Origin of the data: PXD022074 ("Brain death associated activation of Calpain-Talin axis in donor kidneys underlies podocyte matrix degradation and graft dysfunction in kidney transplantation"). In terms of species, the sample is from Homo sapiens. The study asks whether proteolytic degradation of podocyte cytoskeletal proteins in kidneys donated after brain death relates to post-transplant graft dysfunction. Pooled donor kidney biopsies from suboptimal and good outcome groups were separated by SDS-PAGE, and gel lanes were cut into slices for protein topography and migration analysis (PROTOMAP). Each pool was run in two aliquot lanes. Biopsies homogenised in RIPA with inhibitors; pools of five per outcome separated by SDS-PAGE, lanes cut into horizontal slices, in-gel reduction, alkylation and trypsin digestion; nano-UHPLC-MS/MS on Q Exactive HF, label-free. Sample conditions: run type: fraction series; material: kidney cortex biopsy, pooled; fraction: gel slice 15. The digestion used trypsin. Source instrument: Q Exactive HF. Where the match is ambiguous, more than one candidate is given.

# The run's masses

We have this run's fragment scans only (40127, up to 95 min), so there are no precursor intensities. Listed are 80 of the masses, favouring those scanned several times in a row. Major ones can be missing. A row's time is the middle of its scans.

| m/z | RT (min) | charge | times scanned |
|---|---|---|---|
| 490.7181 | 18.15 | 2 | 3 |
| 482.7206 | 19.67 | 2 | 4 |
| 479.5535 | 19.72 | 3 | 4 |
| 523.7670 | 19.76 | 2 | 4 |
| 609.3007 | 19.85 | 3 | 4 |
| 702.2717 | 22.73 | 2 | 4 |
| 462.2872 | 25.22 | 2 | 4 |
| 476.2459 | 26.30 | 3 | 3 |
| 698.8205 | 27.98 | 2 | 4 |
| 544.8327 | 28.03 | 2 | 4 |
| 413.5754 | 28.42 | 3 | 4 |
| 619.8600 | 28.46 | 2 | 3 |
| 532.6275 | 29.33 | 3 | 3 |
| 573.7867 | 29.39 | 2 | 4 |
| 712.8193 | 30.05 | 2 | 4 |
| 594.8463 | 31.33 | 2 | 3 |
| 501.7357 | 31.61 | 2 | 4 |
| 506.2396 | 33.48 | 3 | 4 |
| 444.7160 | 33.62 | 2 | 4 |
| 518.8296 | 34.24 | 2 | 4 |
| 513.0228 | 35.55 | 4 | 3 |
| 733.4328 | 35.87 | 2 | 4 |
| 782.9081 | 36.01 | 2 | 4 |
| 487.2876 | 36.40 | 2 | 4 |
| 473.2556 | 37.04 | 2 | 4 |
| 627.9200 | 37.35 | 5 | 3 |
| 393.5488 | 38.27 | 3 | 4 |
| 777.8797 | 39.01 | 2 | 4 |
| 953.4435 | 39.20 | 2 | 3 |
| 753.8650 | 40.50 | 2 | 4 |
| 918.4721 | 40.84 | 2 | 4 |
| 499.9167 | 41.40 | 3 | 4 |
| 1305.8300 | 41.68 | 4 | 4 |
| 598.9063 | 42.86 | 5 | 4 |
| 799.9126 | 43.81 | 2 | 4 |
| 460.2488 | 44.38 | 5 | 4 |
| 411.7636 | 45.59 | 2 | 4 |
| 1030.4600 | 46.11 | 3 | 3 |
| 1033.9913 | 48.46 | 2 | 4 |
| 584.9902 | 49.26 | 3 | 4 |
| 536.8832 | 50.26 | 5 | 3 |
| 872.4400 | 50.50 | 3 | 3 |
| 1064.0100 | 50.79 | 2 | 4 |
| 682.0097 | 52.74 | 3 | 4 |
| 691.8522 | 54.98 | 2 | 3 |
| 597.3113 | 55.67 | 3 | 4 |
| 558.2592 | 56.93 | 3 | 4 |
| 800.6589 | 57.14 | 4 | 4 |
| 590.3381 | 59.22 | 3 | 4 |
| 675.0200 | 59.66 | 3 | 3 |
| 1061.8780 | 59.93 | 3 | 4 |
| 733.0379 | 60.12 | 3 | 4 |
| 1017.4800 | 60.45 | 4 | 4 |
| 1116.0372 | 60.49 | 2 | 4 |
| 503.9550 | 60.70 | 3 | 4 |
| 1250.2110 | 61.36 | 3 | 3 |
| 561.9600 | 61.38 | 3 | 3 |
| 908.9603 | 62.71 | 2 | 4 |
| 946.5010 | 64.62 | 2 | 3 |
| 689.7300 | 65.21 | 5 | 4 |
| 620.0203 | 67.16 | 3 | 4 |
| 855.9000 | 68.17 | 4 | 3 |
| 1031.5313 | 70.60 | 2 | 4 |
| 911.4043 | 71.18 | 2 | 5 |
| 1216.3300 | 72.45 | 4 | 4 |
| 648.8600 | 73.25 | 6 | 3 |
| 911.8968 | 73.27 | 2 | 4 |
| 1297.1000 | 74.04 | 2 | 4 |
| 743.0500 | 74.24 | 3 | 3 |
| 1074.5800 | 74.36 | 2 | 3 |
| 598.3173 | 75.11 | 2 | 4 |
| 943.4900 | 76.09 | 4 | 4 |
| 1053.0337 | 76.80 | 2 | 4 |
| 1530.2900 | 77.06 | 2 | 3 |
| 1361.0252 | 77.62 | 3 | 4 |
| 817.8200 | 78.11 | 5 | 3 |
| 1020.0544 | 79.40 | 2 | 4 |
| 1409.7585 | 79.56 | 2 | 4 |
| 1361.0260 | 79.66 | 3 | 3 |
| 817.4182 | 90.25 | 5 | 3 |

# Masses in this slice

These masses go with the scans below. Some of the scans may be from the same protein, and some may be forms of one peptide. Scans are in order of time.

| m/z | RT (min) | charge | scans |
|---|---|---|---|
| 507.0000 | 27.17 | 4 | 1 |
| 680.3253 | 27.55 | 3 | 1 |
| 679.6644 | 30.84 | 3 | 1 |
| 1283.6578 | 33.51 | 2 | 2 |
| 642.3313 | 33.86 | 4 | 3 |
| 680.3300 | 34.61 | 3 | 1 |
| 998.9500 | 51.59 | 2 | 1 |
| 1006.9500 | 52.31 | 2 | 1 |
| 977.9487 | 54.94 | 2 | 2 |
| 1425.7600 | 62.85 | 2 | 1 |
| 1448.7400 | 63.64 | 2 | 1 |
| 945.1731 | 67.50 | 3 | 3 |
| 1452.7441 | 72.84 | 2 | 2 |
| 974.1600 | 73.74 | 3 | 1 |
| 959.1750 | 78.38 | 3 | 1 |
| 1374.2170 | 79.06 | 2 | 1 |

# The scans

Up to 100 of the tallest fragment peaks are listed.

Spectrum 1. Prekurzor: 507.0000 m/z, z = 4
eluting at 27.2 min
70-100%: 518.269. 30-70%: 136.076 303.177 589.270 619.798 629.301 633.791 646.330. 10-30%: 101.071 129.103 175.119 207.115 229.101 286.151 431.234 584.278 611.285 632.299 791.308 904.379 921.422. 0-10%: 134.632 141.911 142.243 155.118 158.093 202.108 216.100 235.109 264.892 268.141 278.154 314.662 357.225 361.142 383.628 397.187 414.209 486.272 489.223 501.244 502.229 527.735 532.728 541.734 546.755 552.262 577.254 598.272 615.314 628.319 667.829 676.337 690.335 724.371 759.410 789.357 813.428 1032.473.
Candidate sequences:
1. ISREEC[Propionamide]DKYALQSQQR (75%)
Protein: 3-ketoacyl-CoA thiolase, mitochondrial (ACAA2, P42765), if the peptide is right
Peak labels:
* 101.071 = Imm-Q
* 136.076 = Imm-Y
* 158.093 = y1-NH3
* 175.119 = y1
* 216.100 = internal QS
* 235.109 = internal YA
* 286.151 = y2-NH3
* 303.177 = y2
* 314.662 = y5-H2O²⁺
* 357.225 = b3
* 414.209 = y3-NH3
* 431.234 = y3
* 486.272 = b4
* 501.244 = y4-NH3
* 502.229 = internal SREE
* 518.269 = y4
* 589.270 = b9-H2O²⁺
* 598.272 = b9²⁺
* 615.314 = b5
* 628.319 = y5-H2O
* 629.301 = y5-NH3
* 633.791 = b10²⁺
* 646.330 = y5
* 690.335 = b11²⁺
* 759.410 = y6
* 789.357 = b6
* 813.428 = y7-NH3
* 904.379 = b7
* 1032.473 = b8

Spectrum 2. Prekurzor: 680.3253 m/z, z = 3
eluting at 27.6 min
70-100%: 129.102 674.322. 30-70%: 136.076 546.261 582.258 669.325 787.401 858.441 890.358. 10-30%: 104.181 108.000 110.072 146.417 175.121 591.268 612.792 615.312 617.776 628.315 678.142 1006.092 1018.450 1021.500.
Candidate sequences:
1. ISREEC[Carbamidomethyl]DKYALQS[Formyl]QQR (85%)
Protein: 3-ketoacyl-CoA thiolase, mitochondrial (ACAA2, P42765)
Peak labels:
* 136.076 = Imm-Y
* 175.121 = y1
* 546.261 = y4
* 582.258 = b9-H2O²⁺
* 591.268 = b9²⁺
* 615.312 = b5
* 617.776 = b10-H2O²⁺
* 674.322 = y5
* 787.401 = y6
* 858.441 = y7
* 890.358 = b7
* 1018.450 = b8
* 1021.500 = y8

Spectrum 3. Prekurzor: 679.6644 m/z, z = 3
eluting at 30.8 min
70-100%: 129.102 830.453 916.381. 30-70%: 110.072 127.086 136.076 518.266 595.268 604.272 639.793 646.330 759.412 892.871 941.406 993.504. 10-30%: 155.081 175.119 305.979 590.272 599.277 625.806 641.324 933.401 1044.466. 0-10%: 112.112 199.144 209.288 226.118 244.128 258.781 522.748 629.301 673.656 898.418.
Candidate sequences:
1. [Delta:H(2)C(2)]-ISREEC[Carbamidomethyl]DKYALQSQQR (75%)
Protein: 3-ketoacyl-CoA thiolase, mitochondrial (ACAA2, P42765), if the peptide is right
Peak labels:
* 112.112 = a1
* 136.076 = Imm-Y
* 175.119 = y1
* 199.144 = a2
* 244.128 = internal DK
* 518.266 = y4
* 522.748 = b8²⁺
* 595.268 = b9-H2O²⁺
* 604.272 = b9²⁺
* 629.301 = y5-NH3
* 639.793 = b10²⁺
* 641.324 = b5
* 646.330 = y5
* 673.656 = precursor-H2O³⁺
* 759.412 = y6
* 830.453 = y7
* 916.381 = b7
* 993.504 = y8
* 1044.466 = b8

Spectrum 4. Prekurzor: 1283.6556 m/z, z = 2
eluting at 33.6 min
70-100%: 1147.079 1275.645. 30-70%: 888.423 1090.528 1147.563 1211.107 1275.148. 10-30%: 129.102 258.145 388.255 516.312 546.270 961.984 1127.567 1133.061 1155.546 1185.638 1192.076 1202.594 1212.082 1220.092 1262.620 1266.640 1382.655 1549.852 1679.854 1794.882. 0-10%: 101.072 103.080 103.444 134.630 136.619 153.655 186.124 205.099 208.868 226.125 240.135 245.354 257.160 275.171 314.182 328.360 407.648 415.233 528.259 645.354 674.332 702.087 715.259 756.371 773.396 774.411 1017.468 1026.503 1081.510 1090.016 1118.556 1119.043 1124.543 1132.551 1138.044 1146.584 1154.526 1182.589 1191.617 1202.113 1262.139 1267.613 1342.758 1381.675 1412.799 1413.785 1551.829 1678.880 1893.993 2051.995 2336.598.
Candidate sequences:
1. GKQTMQVDEHARPQTTLEQLQK (99%)
Protein: 3-ketoacyl-CoA thiolase, mitochondrial (ACAA2, P42765)
Peak labels:
* 101.072 = Imm-Q
* 129.102 = y1-H2O
* 186.124 = b2
* 257.160 = y2-H2O
* 258.145 = y2-NH3
* 275.171 = y2
* 314.182 = b3
* 388.255 = y3
* 415.233 = b4
* 516.312 = y4
* 528.259 = b5-H2O
* 546.270 = b5
* 645.354 = y5
* 674.332 = b6
* 756.371 = b7-NH3
* 773.396 = b7
* 888.423 = b8
* 1017.468 = b9
* 1081.510 = b19-NH3²⁺
* 1090.016 = b19²⁺
* 1118.556 = y19-NH3²⁺
* 1138.044 = b20-NH3²⁺
* 1146.584 = b20²⁺
* 1154.526 = b10
* 1182.589 = y20-NH3²⁺
* 1185.638 = y10
* 1202.113 = b21-NH3²⁺
* 1275.148 = precursor-NH3²⁺
* 1275.645 = precursor-NH3²⁺ 13C
* 1381.675 = b12
* 1412.799 = y12
* 1549.852 = y13
* 1678.880 = y14

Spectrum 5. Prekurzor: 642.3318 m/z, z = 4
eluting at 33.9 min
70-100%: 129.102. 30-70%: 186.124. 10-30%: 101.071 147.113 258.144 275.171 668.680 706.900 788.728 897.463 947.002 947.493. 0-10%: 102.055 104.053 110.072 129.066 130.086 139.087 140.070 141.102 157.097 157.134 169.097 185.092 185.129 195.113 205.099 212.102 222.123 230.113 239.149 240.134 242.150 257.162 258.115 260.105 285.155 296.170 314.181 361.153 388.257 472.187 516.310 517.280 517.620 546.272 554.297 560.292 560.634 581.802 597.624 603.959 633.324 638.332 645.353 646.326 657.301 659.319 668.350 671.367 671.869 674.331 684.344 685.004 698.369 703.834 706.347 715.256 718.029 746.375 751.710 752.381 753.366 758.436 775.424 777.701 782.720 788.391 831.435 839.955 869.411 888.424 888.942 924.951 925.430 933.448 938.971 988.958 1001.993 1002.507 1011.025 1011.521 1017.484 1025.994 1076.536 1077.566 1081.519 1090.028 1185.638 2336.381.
Same neutral mass as scan 4, at another charge and at about the same time. Recurring here: scan 4's b8, b9, b19²⁺, y2, y3, y4, y5 and y10.
Candidate sequences:
1. GKQTMQVDEHARPQTTLEQLQK (99%)
Protein: 3-ketoacyl-CoA thiolase, mitochondrial (ACAA2, P42765)
Peak labels:
* 101.071 = Imm-Q
* 102.055 = Imm-E
* 104.053 = Imm-M
* 110.072 = Imm-H
* 129.102 = y1-H2O
* 130.086 = y1-NH3
* 147.113 = y1
* 169.097 = b2-NH3
* 186.124 = b2
* 212.102 = internal QT-H2O
* 230.113 = internal QT
* 242.150 = internal QL
* 257.162 = y2-H2O
* 258.144 = y2-NH3
* 260.105 = internal MQ
* 275.171 = y2
* 296.170 = b3-H2O
* 314.181 = b3
* 361.153 = internal QTM
* 388.257 = y3
* 516.310 = y4
* 517.280 = y13³⁺
* 546.272 = b5
* 560.292 = y14³⁺
* 645.353 = y5
* 657.301 = b6-NH3
* 671.367 = y11²⁺
* 671.869 = y11²⁺ 13C
* 674.331 = b6
* 684.344 = b18³⁺
* 706.900 = y12²⁺
* 718.029 = y18³⁺
* 751.710 = y19³⁺
* 758.436 = y6
* 775.424 = y13²⁺
* 831.435 = y14-NH3²⁺
* 839.955 = y14²⁺
* 888.424 = b8
* 888.942 = y15-NH3²⁺
* 897.463 = y15²⁺
* 947.002 = y16²⁺
* 1002.507 = y17-NH3²⁺
* 1011.025 = y17²⁺
* 1011.521 = y17²⁺ 13C
* 1017.484 = b9
* 1025.994 = b18²⁺
* 1076.536 = y18²⁺
* 1081.519 = b19-NH3²⁺
* 1090.028 = b19²⁺
* 1185.638 = y10

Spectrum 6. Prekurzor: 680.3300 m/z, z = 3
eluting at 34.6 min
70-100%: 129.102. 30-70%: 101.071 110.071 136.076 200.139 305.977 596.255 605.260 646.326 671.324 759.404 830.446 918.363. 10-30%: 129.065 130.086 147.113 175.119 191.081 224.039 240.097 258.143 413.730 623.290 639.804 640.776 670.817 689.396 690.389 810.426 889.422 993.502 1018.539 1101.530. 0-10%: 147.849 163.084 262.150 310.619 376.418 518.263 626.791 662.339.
Candidate sequences:
1. IS[Formyl]REEC[Carbamidomethyl]DKYALQSQQR (30%)
2. [Formyl]-ISREEC[Carbamidomethyl]DKYALQSQQR (5%)
Protein: 3-ketoacyl-CoA thiolase, mitochondrial (ACAA2, P42765), if the peptide is right
Peak labels, taking the likeliest candidate:
* 101.071 = Imm-Q
* 136.076 = Imm-Y
* 175.119 = y1
* 518.263 = y4
* 596.255 = b9-H2O²⁺
* 605.260 = b9²⁺
* 640.776 = b10²⁺
* 646.326 = y5
* 759.404 = y6
* 830.446 = y7
* 918.363 = b7
* 993.502 = y8

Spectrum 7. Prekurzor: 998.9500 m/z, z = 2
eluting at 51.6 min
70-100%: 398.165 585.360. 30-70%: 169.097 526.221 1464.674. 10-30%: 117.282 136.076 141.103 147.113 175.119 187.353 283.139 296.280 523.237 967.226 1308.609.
Candidate sequences:
1. [Delta:H(2)C(2)]-AANDAGYFNDEM[Oxidation]APIEVK (40%)
Protein: 3-ketoacyl-CoA thiolase, mitochondrial (ACAA2, P42765), if the peptide is right
Peak labels:
* 136.076 = Imm-Y
* 141.103 = a2
* 147.113 = y1
* 169.097 = b2
* 283.139 = b3
* 398.165 = b4
* 526.221 = b6
* 585.360 = y5
* 1308.609 = y11

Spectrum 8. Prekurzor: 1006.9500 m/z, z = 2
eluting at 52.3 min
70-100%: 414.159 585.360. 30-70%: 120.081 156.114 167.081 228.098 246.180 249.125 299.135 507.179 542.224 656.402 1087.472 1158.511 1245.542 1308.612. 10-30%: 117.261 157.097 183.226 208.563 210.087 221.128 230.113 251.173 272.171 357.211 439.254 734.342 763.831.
Candidate sequences:
1. [Acetyl]-AANDAGYFNDEM[Oxidation]APIEVK (40%)
Protein: 3-ketoacyl-CoA thiolase, mitochondrial (ACAA2, P42765), if the peptide is right
Peak labels:
* 120.081 = Imm-F
* 157.097 = a2
* 167.081 = b2-H2O
* 246.180 = y2
* 299.135 = b3
* 357.211 = y3-H2O
* 414.159 = b4
* 439.254 = internal PIEV
* 542.224 = b6
* 585.360 = y5
* 656.402 = y6
* 1308.612 = y11

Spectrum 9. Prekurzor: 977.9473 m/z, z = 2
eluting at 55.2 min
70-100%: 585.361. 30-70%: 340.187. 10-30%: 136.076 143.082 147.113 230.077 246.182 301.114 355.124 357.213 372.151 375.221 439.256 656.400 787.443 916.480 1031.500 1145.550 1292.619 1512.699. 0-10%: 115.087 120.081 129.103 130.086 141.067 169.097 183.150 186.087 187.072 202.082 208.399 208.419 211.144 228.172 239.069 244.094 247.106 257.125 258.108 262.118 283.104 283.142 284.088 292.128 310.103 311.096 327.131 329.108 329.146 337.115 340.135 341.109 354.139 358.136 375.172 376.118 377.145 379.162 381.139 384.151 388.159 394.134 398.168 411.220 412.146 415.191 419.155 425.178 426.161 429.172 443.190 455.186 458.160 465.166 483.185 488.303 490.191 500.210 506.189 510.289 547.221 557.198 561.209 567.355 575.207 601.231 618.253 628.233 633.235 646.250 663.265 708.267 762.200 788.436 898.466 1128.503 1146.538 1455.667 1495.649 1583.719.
Candidate sequences:
1. AANDAGYFNDEMAPIEVK (99%)
Protein: 3-ketoacyl-CoA thiolase, mitochondrial (ACAA2, P42765)
Peak labels:
* 115.087 = a2
* 120.081 = Imm-F
* 129.103 = y1-H2O
* 130.086 = y1-NH3
* 136.076 = Imm-Y
* 143.082 = b2
* 147.113 = y1
* 169.097 = internal AP
* 183.150 = internal PI-CO
* 186.087 = internal AN
* 187.072 = internal DA
* 202.082 = internal ND-CO
* 211.144 = internal PI
* 228.172 = y2-H2O
* 230.077 = internal ND
* 244.094 = internal DAG
* 246.182 = y2
* 257.125 = b3
* 262.118 = internal FN
* 292.128 = internal AGY
* 301.114 = internal AND
* 340.187 = internal PIE
* 354.139 = b4-H2O
* 355.124 = b4-NH3
* 357.213 = y3-H2O
* 358.136 = internal NDAG
* 372.151 = b4
* 375.221 = y3
* 376.118 = internal DEM
* 377.145 = internal FND
* 415.191 = a5
* 425.178 = b5-H2O
* 426.161 = b5-NH3
* 439.256 = internal PIEV
* 443.190 = b5
* 483.185 = b6-NH3
* 488.303 = y4
* 500.210 = b6
* 506.189 = internal FNDE
* 567.355 = y5-H2O
* 585.361 = y5
* 646.250 = b7-NH3
* 656.400 = y6
* 663.265 = b7
* 787.443 = y7
* 898.466 = y8-H2O
* 916.480 = y8
* 1031.500 = y9
* 1128.503 = y10-NH3
* 1145.550 = y10
* 1292.619 = y11
* 1455.667 = y12
* 1495.649 = y13-NH3
* 1512.699 = y13
* 1583.719 = y14

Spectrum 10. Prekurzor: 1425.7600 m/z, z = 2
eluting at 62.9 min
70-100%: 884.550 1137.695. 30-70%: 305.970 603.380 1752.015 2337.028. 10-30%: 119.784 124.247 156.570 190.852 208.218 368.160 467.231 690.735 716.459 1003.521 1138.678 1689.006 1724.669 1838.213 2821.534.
Candidate sequences:
1. IVGYFVSGC[Carbamidomethyl]DPSIM[Oxidation]GIGPVPAISGALKK via the M+1 peak (60%)
Protein: 3-ketoacyl-CoA thiolase, mitochondrial (ACAA2, P42765), if the peptide is right
Peak labels:
* 368.160 = internal GYF
* 603.380 = y6
* 716.459 = y7
* 884.550 = y9
* 1137.695 = y12
* 1752.015 = y18

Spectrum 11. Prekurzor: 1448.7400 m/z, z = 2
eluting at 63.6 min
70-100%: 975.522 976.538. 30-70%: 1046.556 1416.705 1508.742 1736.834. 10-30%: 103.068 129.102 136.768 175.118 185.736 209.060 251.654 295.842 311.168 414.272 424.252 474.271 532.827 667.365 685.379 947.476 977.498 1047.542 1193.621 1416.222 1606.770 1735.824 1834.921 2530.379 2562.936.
Candidate sequences:
1. AGLSLKDM[Oxidation]DLVEVN[Deamidated]EAFAPQYLAVER via the M+1 peak (50%)
2. AGLSLKDM[Oxidation]DLVEVNEAFAPQYLAVER via the M+2 peak (40%)
Protein: 3-ketoacyl-CoA thiolase, mitochondrial (ACAA2, P42765)
Peak labels, taking the likeliest candidate:
* 175.118 = y1
* 311.168 = b4-H2O
* 424.252 = b5-H2O
* 474.271 = y4
* 667.365 = b7-H2O
* 685.379 = b7
* 975.522 = y8
* 1046.556 = y9
* 1193.621 = y10
* 1416.222 = precursor-CH4SO²⁺
* 1508.742 = y13
* 1736.834 = y15

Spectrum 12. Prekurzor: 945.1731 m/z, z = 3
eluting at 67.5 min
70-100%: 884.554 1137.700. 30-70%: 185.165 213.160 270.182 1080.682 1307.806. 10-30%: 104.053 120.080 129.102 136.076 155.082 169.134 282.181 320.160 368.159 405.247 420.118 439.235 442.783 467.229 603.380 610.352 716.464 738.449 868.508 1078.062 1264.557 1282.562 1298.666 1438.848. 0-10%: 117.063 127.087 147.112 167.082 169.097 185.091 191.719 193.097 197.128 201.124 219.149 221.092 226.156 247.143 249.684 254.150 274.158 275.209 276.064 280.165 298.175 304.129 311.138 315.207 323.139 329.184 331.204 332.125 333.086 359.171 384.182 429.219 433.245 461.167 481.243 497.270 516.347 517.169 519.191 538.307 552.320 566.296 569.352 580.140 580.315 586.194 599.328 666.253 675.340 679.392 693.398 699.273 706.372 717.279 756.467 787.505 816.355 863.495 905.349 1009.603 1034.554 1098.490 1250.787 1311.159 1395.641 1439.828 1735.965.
Candidate sequences:
1. IVGYFVSGC[Carbamidomethyl]DPSIMGIGPVPAISGALKK (99%)
Protein: 3-ketoacyl-CoA thiolase, mitochondrial (ACAA2, P42765)
Peak labels:
* 104.053 = Imm-M
* 120.080 = Imm-F
* 127.087 = internal GP-CO
* 129.102 = y1-H2O
* 136.076 = Imm-Y
* 147.112 = y1
* 155.082 = internal GP
* 167.082 = internal PS-H2O
* 169.097 = internal PA
* 169.134 = internal PV-CO
* 185.091 = internal PS
* 185.165 = a2
* 193.097 = internal GY-CO
* 197.128 = internal PV
* 201.124 = internal SI
* 213.160 = b2
* 219.149 = internal FV-CO
* 221.092 = internal GY
* 247.143 = internal FV
* 254.150 = internal GPV
* 270.182 = b3
* 275.209 = y2
* 276.064 = internal C[Carbamidomethyl]D
* 280.165 = internal PSI-H2O
* 282.181 = internal PAI
* 298.175 = internal PSI
* 311.138 = internal YF
* 320.160 = internal VGY
* 329.184 = internal AISG
* 333.086 = internal GC[Carbamidomethyl]D
* 368.159 = internal GYF
* 405.247 = a4
* 420.118 = internal SGC[Carbamidomethyl]D
* 429.219 = internal PSIM
* 433.245 = b4
* 442.783 = y9²⁺
* 467.229 = internal VGYF
* 497.270 = internal PAISGA
* 516.347 = y5
* 552.320 = a5
* 569.352 = y12²⁺
* 580.315 = b5
* 603.380 = y6
* 679.392 = b6
* 716.464 = y7
* 787.505 = y8
* 868.508 = y18²⁺
* 884.554 = y9
* 1034.554 = y21²⁺
* 1078.062 = y22²⁺
* 1080.682 = y11
* 1098.490 = b10
* 1137.700 = y12
* 1250.787 = y13
* 1264.557 = b12-H2O
* 1282.562 = b12
* 1307.806 = y14
* 1311.159 = y26²⁺
* 1395.641 = b13
* 1438.848 = y15

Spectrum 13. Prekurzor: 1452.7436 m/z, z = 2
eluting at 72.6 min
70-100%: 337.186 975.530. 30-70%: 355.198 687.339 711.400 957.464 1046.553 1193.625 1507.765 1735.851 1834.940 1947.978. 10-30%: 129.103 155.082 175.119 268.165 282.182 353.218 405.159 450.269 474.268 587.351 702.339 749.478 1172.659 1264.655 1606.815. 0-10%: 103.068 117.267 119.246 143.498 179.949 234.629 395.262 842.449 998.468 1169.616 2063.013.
Candidate sequences:
1. [Delta:H(2)C(2)]-AGLSLKDMDLVEVNEAFAPQYLAVER (90%)
Protein: 3-ketoacyl-CoA thiolase, mitochondrial (ACAA2, P42765)
Peak labels:
* 155.082 = b2
* 175.119 = y1
* 268.165 = b3
* 337.186 = b4-H2O
* 355.198 = b4
* 450.269 = b5-H2O
* 474.268 = y4
* 587.351 = y5
* 711.400 = b7
* 842.449 = b8
* 957.464 = b9
* 975.530 = y8
* 1046.553 = y9
* 1169.616 = b11
* 1193.625 = y10
* 1264.655 = y11
* 1507.765 = y13
* 1606.815 = y14
* 1735.851 = y15
* 1834.940 = y16
* 2063.013 = y18

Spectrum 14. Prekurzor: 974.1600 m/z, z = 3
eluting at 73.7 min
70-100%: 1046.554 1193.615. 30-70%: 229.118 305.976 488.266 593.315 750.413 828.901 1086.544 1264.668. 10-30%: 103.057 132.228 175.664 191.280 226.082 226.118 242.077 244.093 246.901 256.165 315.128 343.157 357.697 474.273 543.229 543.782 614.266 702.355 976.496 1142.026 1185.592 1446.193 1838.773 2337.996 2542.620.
Candidate sequences: not identified

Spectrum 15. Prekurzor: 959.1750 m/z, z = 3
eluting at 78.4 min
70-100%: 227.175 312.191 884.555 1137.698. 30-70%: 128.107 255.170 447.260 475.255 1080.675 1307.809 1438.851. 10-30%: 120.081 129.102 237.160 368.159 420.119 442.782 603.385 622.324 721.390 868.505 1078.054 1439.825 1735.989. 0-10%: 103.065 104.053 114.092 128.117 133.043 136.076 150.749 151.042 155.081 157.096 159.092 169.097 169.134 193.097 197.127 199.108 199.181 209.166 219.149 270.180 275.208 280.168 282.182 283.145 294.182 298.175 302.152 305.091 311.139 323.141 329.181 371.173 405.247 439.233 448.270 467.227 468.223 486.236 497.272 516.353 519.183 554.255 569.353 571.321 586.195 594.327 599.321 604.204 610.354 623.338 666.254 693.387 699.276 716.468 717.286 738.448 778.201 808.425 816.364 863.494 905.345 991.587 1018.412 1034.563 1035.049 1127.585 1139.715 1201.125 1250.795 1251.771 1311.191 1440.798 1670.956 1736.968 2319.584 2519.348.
Against scan 12, this peptide measures about 42.01 Da heavier. The peaks in common include that scan's y12, y12²⁺, y13, y14, y15, y18²⁺, y21²⁺ and y22²⁺. Shifted by that mass: scan 12's b2 to 255.170, b3 to 312.191, b4 to 475.255, b5 to 622.324, b6 to 721.390.
Candidate sequences:
1. [Acetyl]-IVGYFVSGC[Carbamidomethyl]DPSIMGIGPVPAISGALKK (85%)
Protein: 3-ketoacyl-CoA thiolase, mitochondrial (ACAA2, P42765)
Peak labels:
* 104.053 = Imm-M
* 120.081 = Imm-F
* 128.107 = a1
* 129.102 = y1-H2O
* 133.043 = Imm-C(cam)
* 136.076 = Imm-Y
* 155.081 = internal GP
* 157.096 = internal VG
* 169.097 = internal PA
* 169.134 = internal PV-CO
* 197.127 = internal PV
* 227.175 = a2
* 237.160 = b2-H2O
* 255.170 = b2
* 275.208 = y2
* 280.168 = internal PSI-H2O
* 282.182 = internal PAI
* 283.145 = internal YF-CO
* 294.182 = b3-H2O
* 298.175 = internal PSI
* 302.152 = internal IMG
* 305.091 = internal SGC[Carbamidomethyl]
* 311.139 = internal YF
* 312.191 = b3
* 329.181 = internal AISG
* 368.159 = internal GYF
* 420.119 = internal SGC[Carbamidomethyl]D
* 442.782 = y9²⁺
* 447.260 = a4
* 467.227 = internal VGYF
* 475.255 = b4
* 486.236 = internal PSIMG
* 497.272 = internal PAISGA
* 516.353 = y5
* 569.353 = y12²⁺
* 594.327 = a5
* 599.321 = internal PSIMGI
* 603.385 = y6
* 622.324 = b5
* 716.468 = y7
* 721.390 = b6
* 808.425 = b7
* 868.505 = y18²⁺
* 884.555 = y9
* 1034.563 = y21²⁺
* 1078.054 = y22²⁺
* 1080.675 = y11
* 1127.585 = y23²⁺
* 1137.698 = y12
* 1201.125 = y24²⁺
* 1250.795 = y13
* 1307.809 = y14
* 1311.191 = y26²⁺
* 1438.851 = y15
* 1735.989 = y18

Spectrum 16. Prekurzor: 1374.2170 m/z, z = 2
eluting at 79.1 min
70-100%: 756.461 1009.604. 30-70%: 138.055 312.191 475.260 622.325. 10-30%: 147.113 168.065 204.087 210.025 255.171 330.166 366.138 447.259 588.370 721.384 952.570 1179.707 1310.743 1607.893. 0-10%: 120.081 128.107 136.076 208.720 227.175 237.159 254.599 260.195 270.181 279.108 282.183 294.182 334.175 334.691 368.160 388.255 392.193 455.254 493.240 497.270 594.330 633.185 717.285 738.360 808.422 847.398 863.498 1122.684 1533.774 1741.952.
Against scan 15, this peptide measures about 128.08 Da lighter. The peaks in common include scan 15's b2, b3, b4, b5, b6 and b7. Moved by the same mass: that scan's y9 to 756.461 (y8 here), y11 to 952.570 (y10 here), y12 to 1009.604 (y11 here), y14 to 1179.707 (y13 here), y15 to 1310.743 (y14 here).
Candidate sequences:
1. [Acetyl]-IVGYFVSGC[Carbamidomethyl]DPSIMGIGPVPAISGALK (90%)
Protein: 3-ketoacyl-CoA thiolase, mitochondrial (ACAA2, P42765)
Peak labels:
* 120.081 = Imm-F
* 128.107 = a1
* 136.076 = Imm-Y
* 147.113 = y1
* 227.175 = a2
* 237.159 = b2-H2O
* 255.171 = b2
* 260.195 = y2
* 282.183 = internal PAI
* 294.182 = b3-H2O
* 312.191 = b3
* 334.175 = internal FVS
* 368.160 = internal GYF
* 388.255 = y4
* 447.259 = a4
* 475.260 = b4
* 497.270 = internal PAISGA
* 588.370 = y6
* 594.330 = a5
* 622.325 = b5
* 721.384 = b6
* 756.461 = y8
* 808.422 = b7
* 952.570 = y10
* 1009.604 = y11
* 1122.684 = y12
* 1179.707 = y13
* 1310.743 = y14

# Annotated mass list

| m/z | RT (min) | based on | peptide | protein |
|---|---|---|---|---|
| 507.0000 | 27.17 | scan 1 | ISREEC[Propionamide]DKYALQSQQR (uncertain) | ACAA2, if the peptide is right |
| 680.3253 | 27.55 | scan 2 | ISREEC[Carbamidomethyl]DKYALQS[Formyl]QQR | ACAA2 |
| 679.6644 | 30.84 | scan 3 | [Delta:H(2)C(2)]-ISREEC[Carbamidomethyl]DKYALQSQQR (uncertain) | ACAA2, if the peptide is right |
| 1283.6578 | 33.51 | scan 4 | GKQTMQVDEHARPQTTLEQLQK | ACAA2 |
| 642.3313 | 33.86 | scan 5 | GKQTMQVDEHARPQTTLEQLQK | ACAA2 |
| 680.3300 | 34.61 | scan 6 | IS[Formyl]REEC[Carbamidomethyl]DKYALQSQQR (only a guess) | ACAA2, if the peptide is right |
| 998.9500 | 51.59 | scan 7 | [Delta:H(2)C(2)]-AANDAGYFNDEM[Oxidation]APIEVK (only a guess) | ACAA2, if the peptide is right |
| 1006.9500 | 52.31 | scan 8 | [Acetyl]-AANDAGYFNDEM[Oxidation]APIEVK (only a guess) | ACAA2, if the peptide is right |
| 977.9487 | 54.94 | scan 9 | AANDAGYFNDEMAPIEVK | ACAA2 |
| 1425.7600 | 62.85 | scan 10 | IVGYFVSGC[Carbamidomethyl]DPSIM[Oxidation]GIGPVPAISGALKK via the M+1 peak (uncertain) | ACAA2, if the peptide is right |
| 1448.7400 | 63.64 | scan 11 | AGLSLKDM[Oxidation]DLVEVN[Deamidated]EAFAPQYLAVER via the M+1 peak (uncertain) | ACAA2 |
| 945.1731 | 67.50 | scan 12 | IVGYFVSGC[Carbamidomethyl]DPSIMGIGPVPAISGALKK | ACAA2 |
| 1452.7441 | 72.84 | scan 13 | [Delta:H(2)C(2)]-AGLSLKDMDLVEVNEAFAPQYLAVER | ACAA2 |
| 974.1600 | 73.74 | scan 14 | not assigned | - |
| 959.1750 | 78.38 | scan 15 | [Acetyl]-IVGYFVSGC[Carbamidomethyl]DPSIMGIGPVPAISGALKK | ACAA2 |
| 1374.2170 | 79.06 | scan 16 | [Acetyl]-IVGYFVSGC[Carbamidomethyl]DPSIMGIGPVPAISGALK | ACAA2 |

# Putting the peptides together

- Scans 2, 4, 5, 9, 11, 12, 13, 15 and 16: 6 peptides of 3-ketoacyl-CoA thiolase, mitochondrial (ACAA2, P42765). These scans cover residues 174-189, 192-209, 213-234 and 279-332 of its 397 residues. Scans 1, 3, 6, 7, 8 and 10 may belong here too.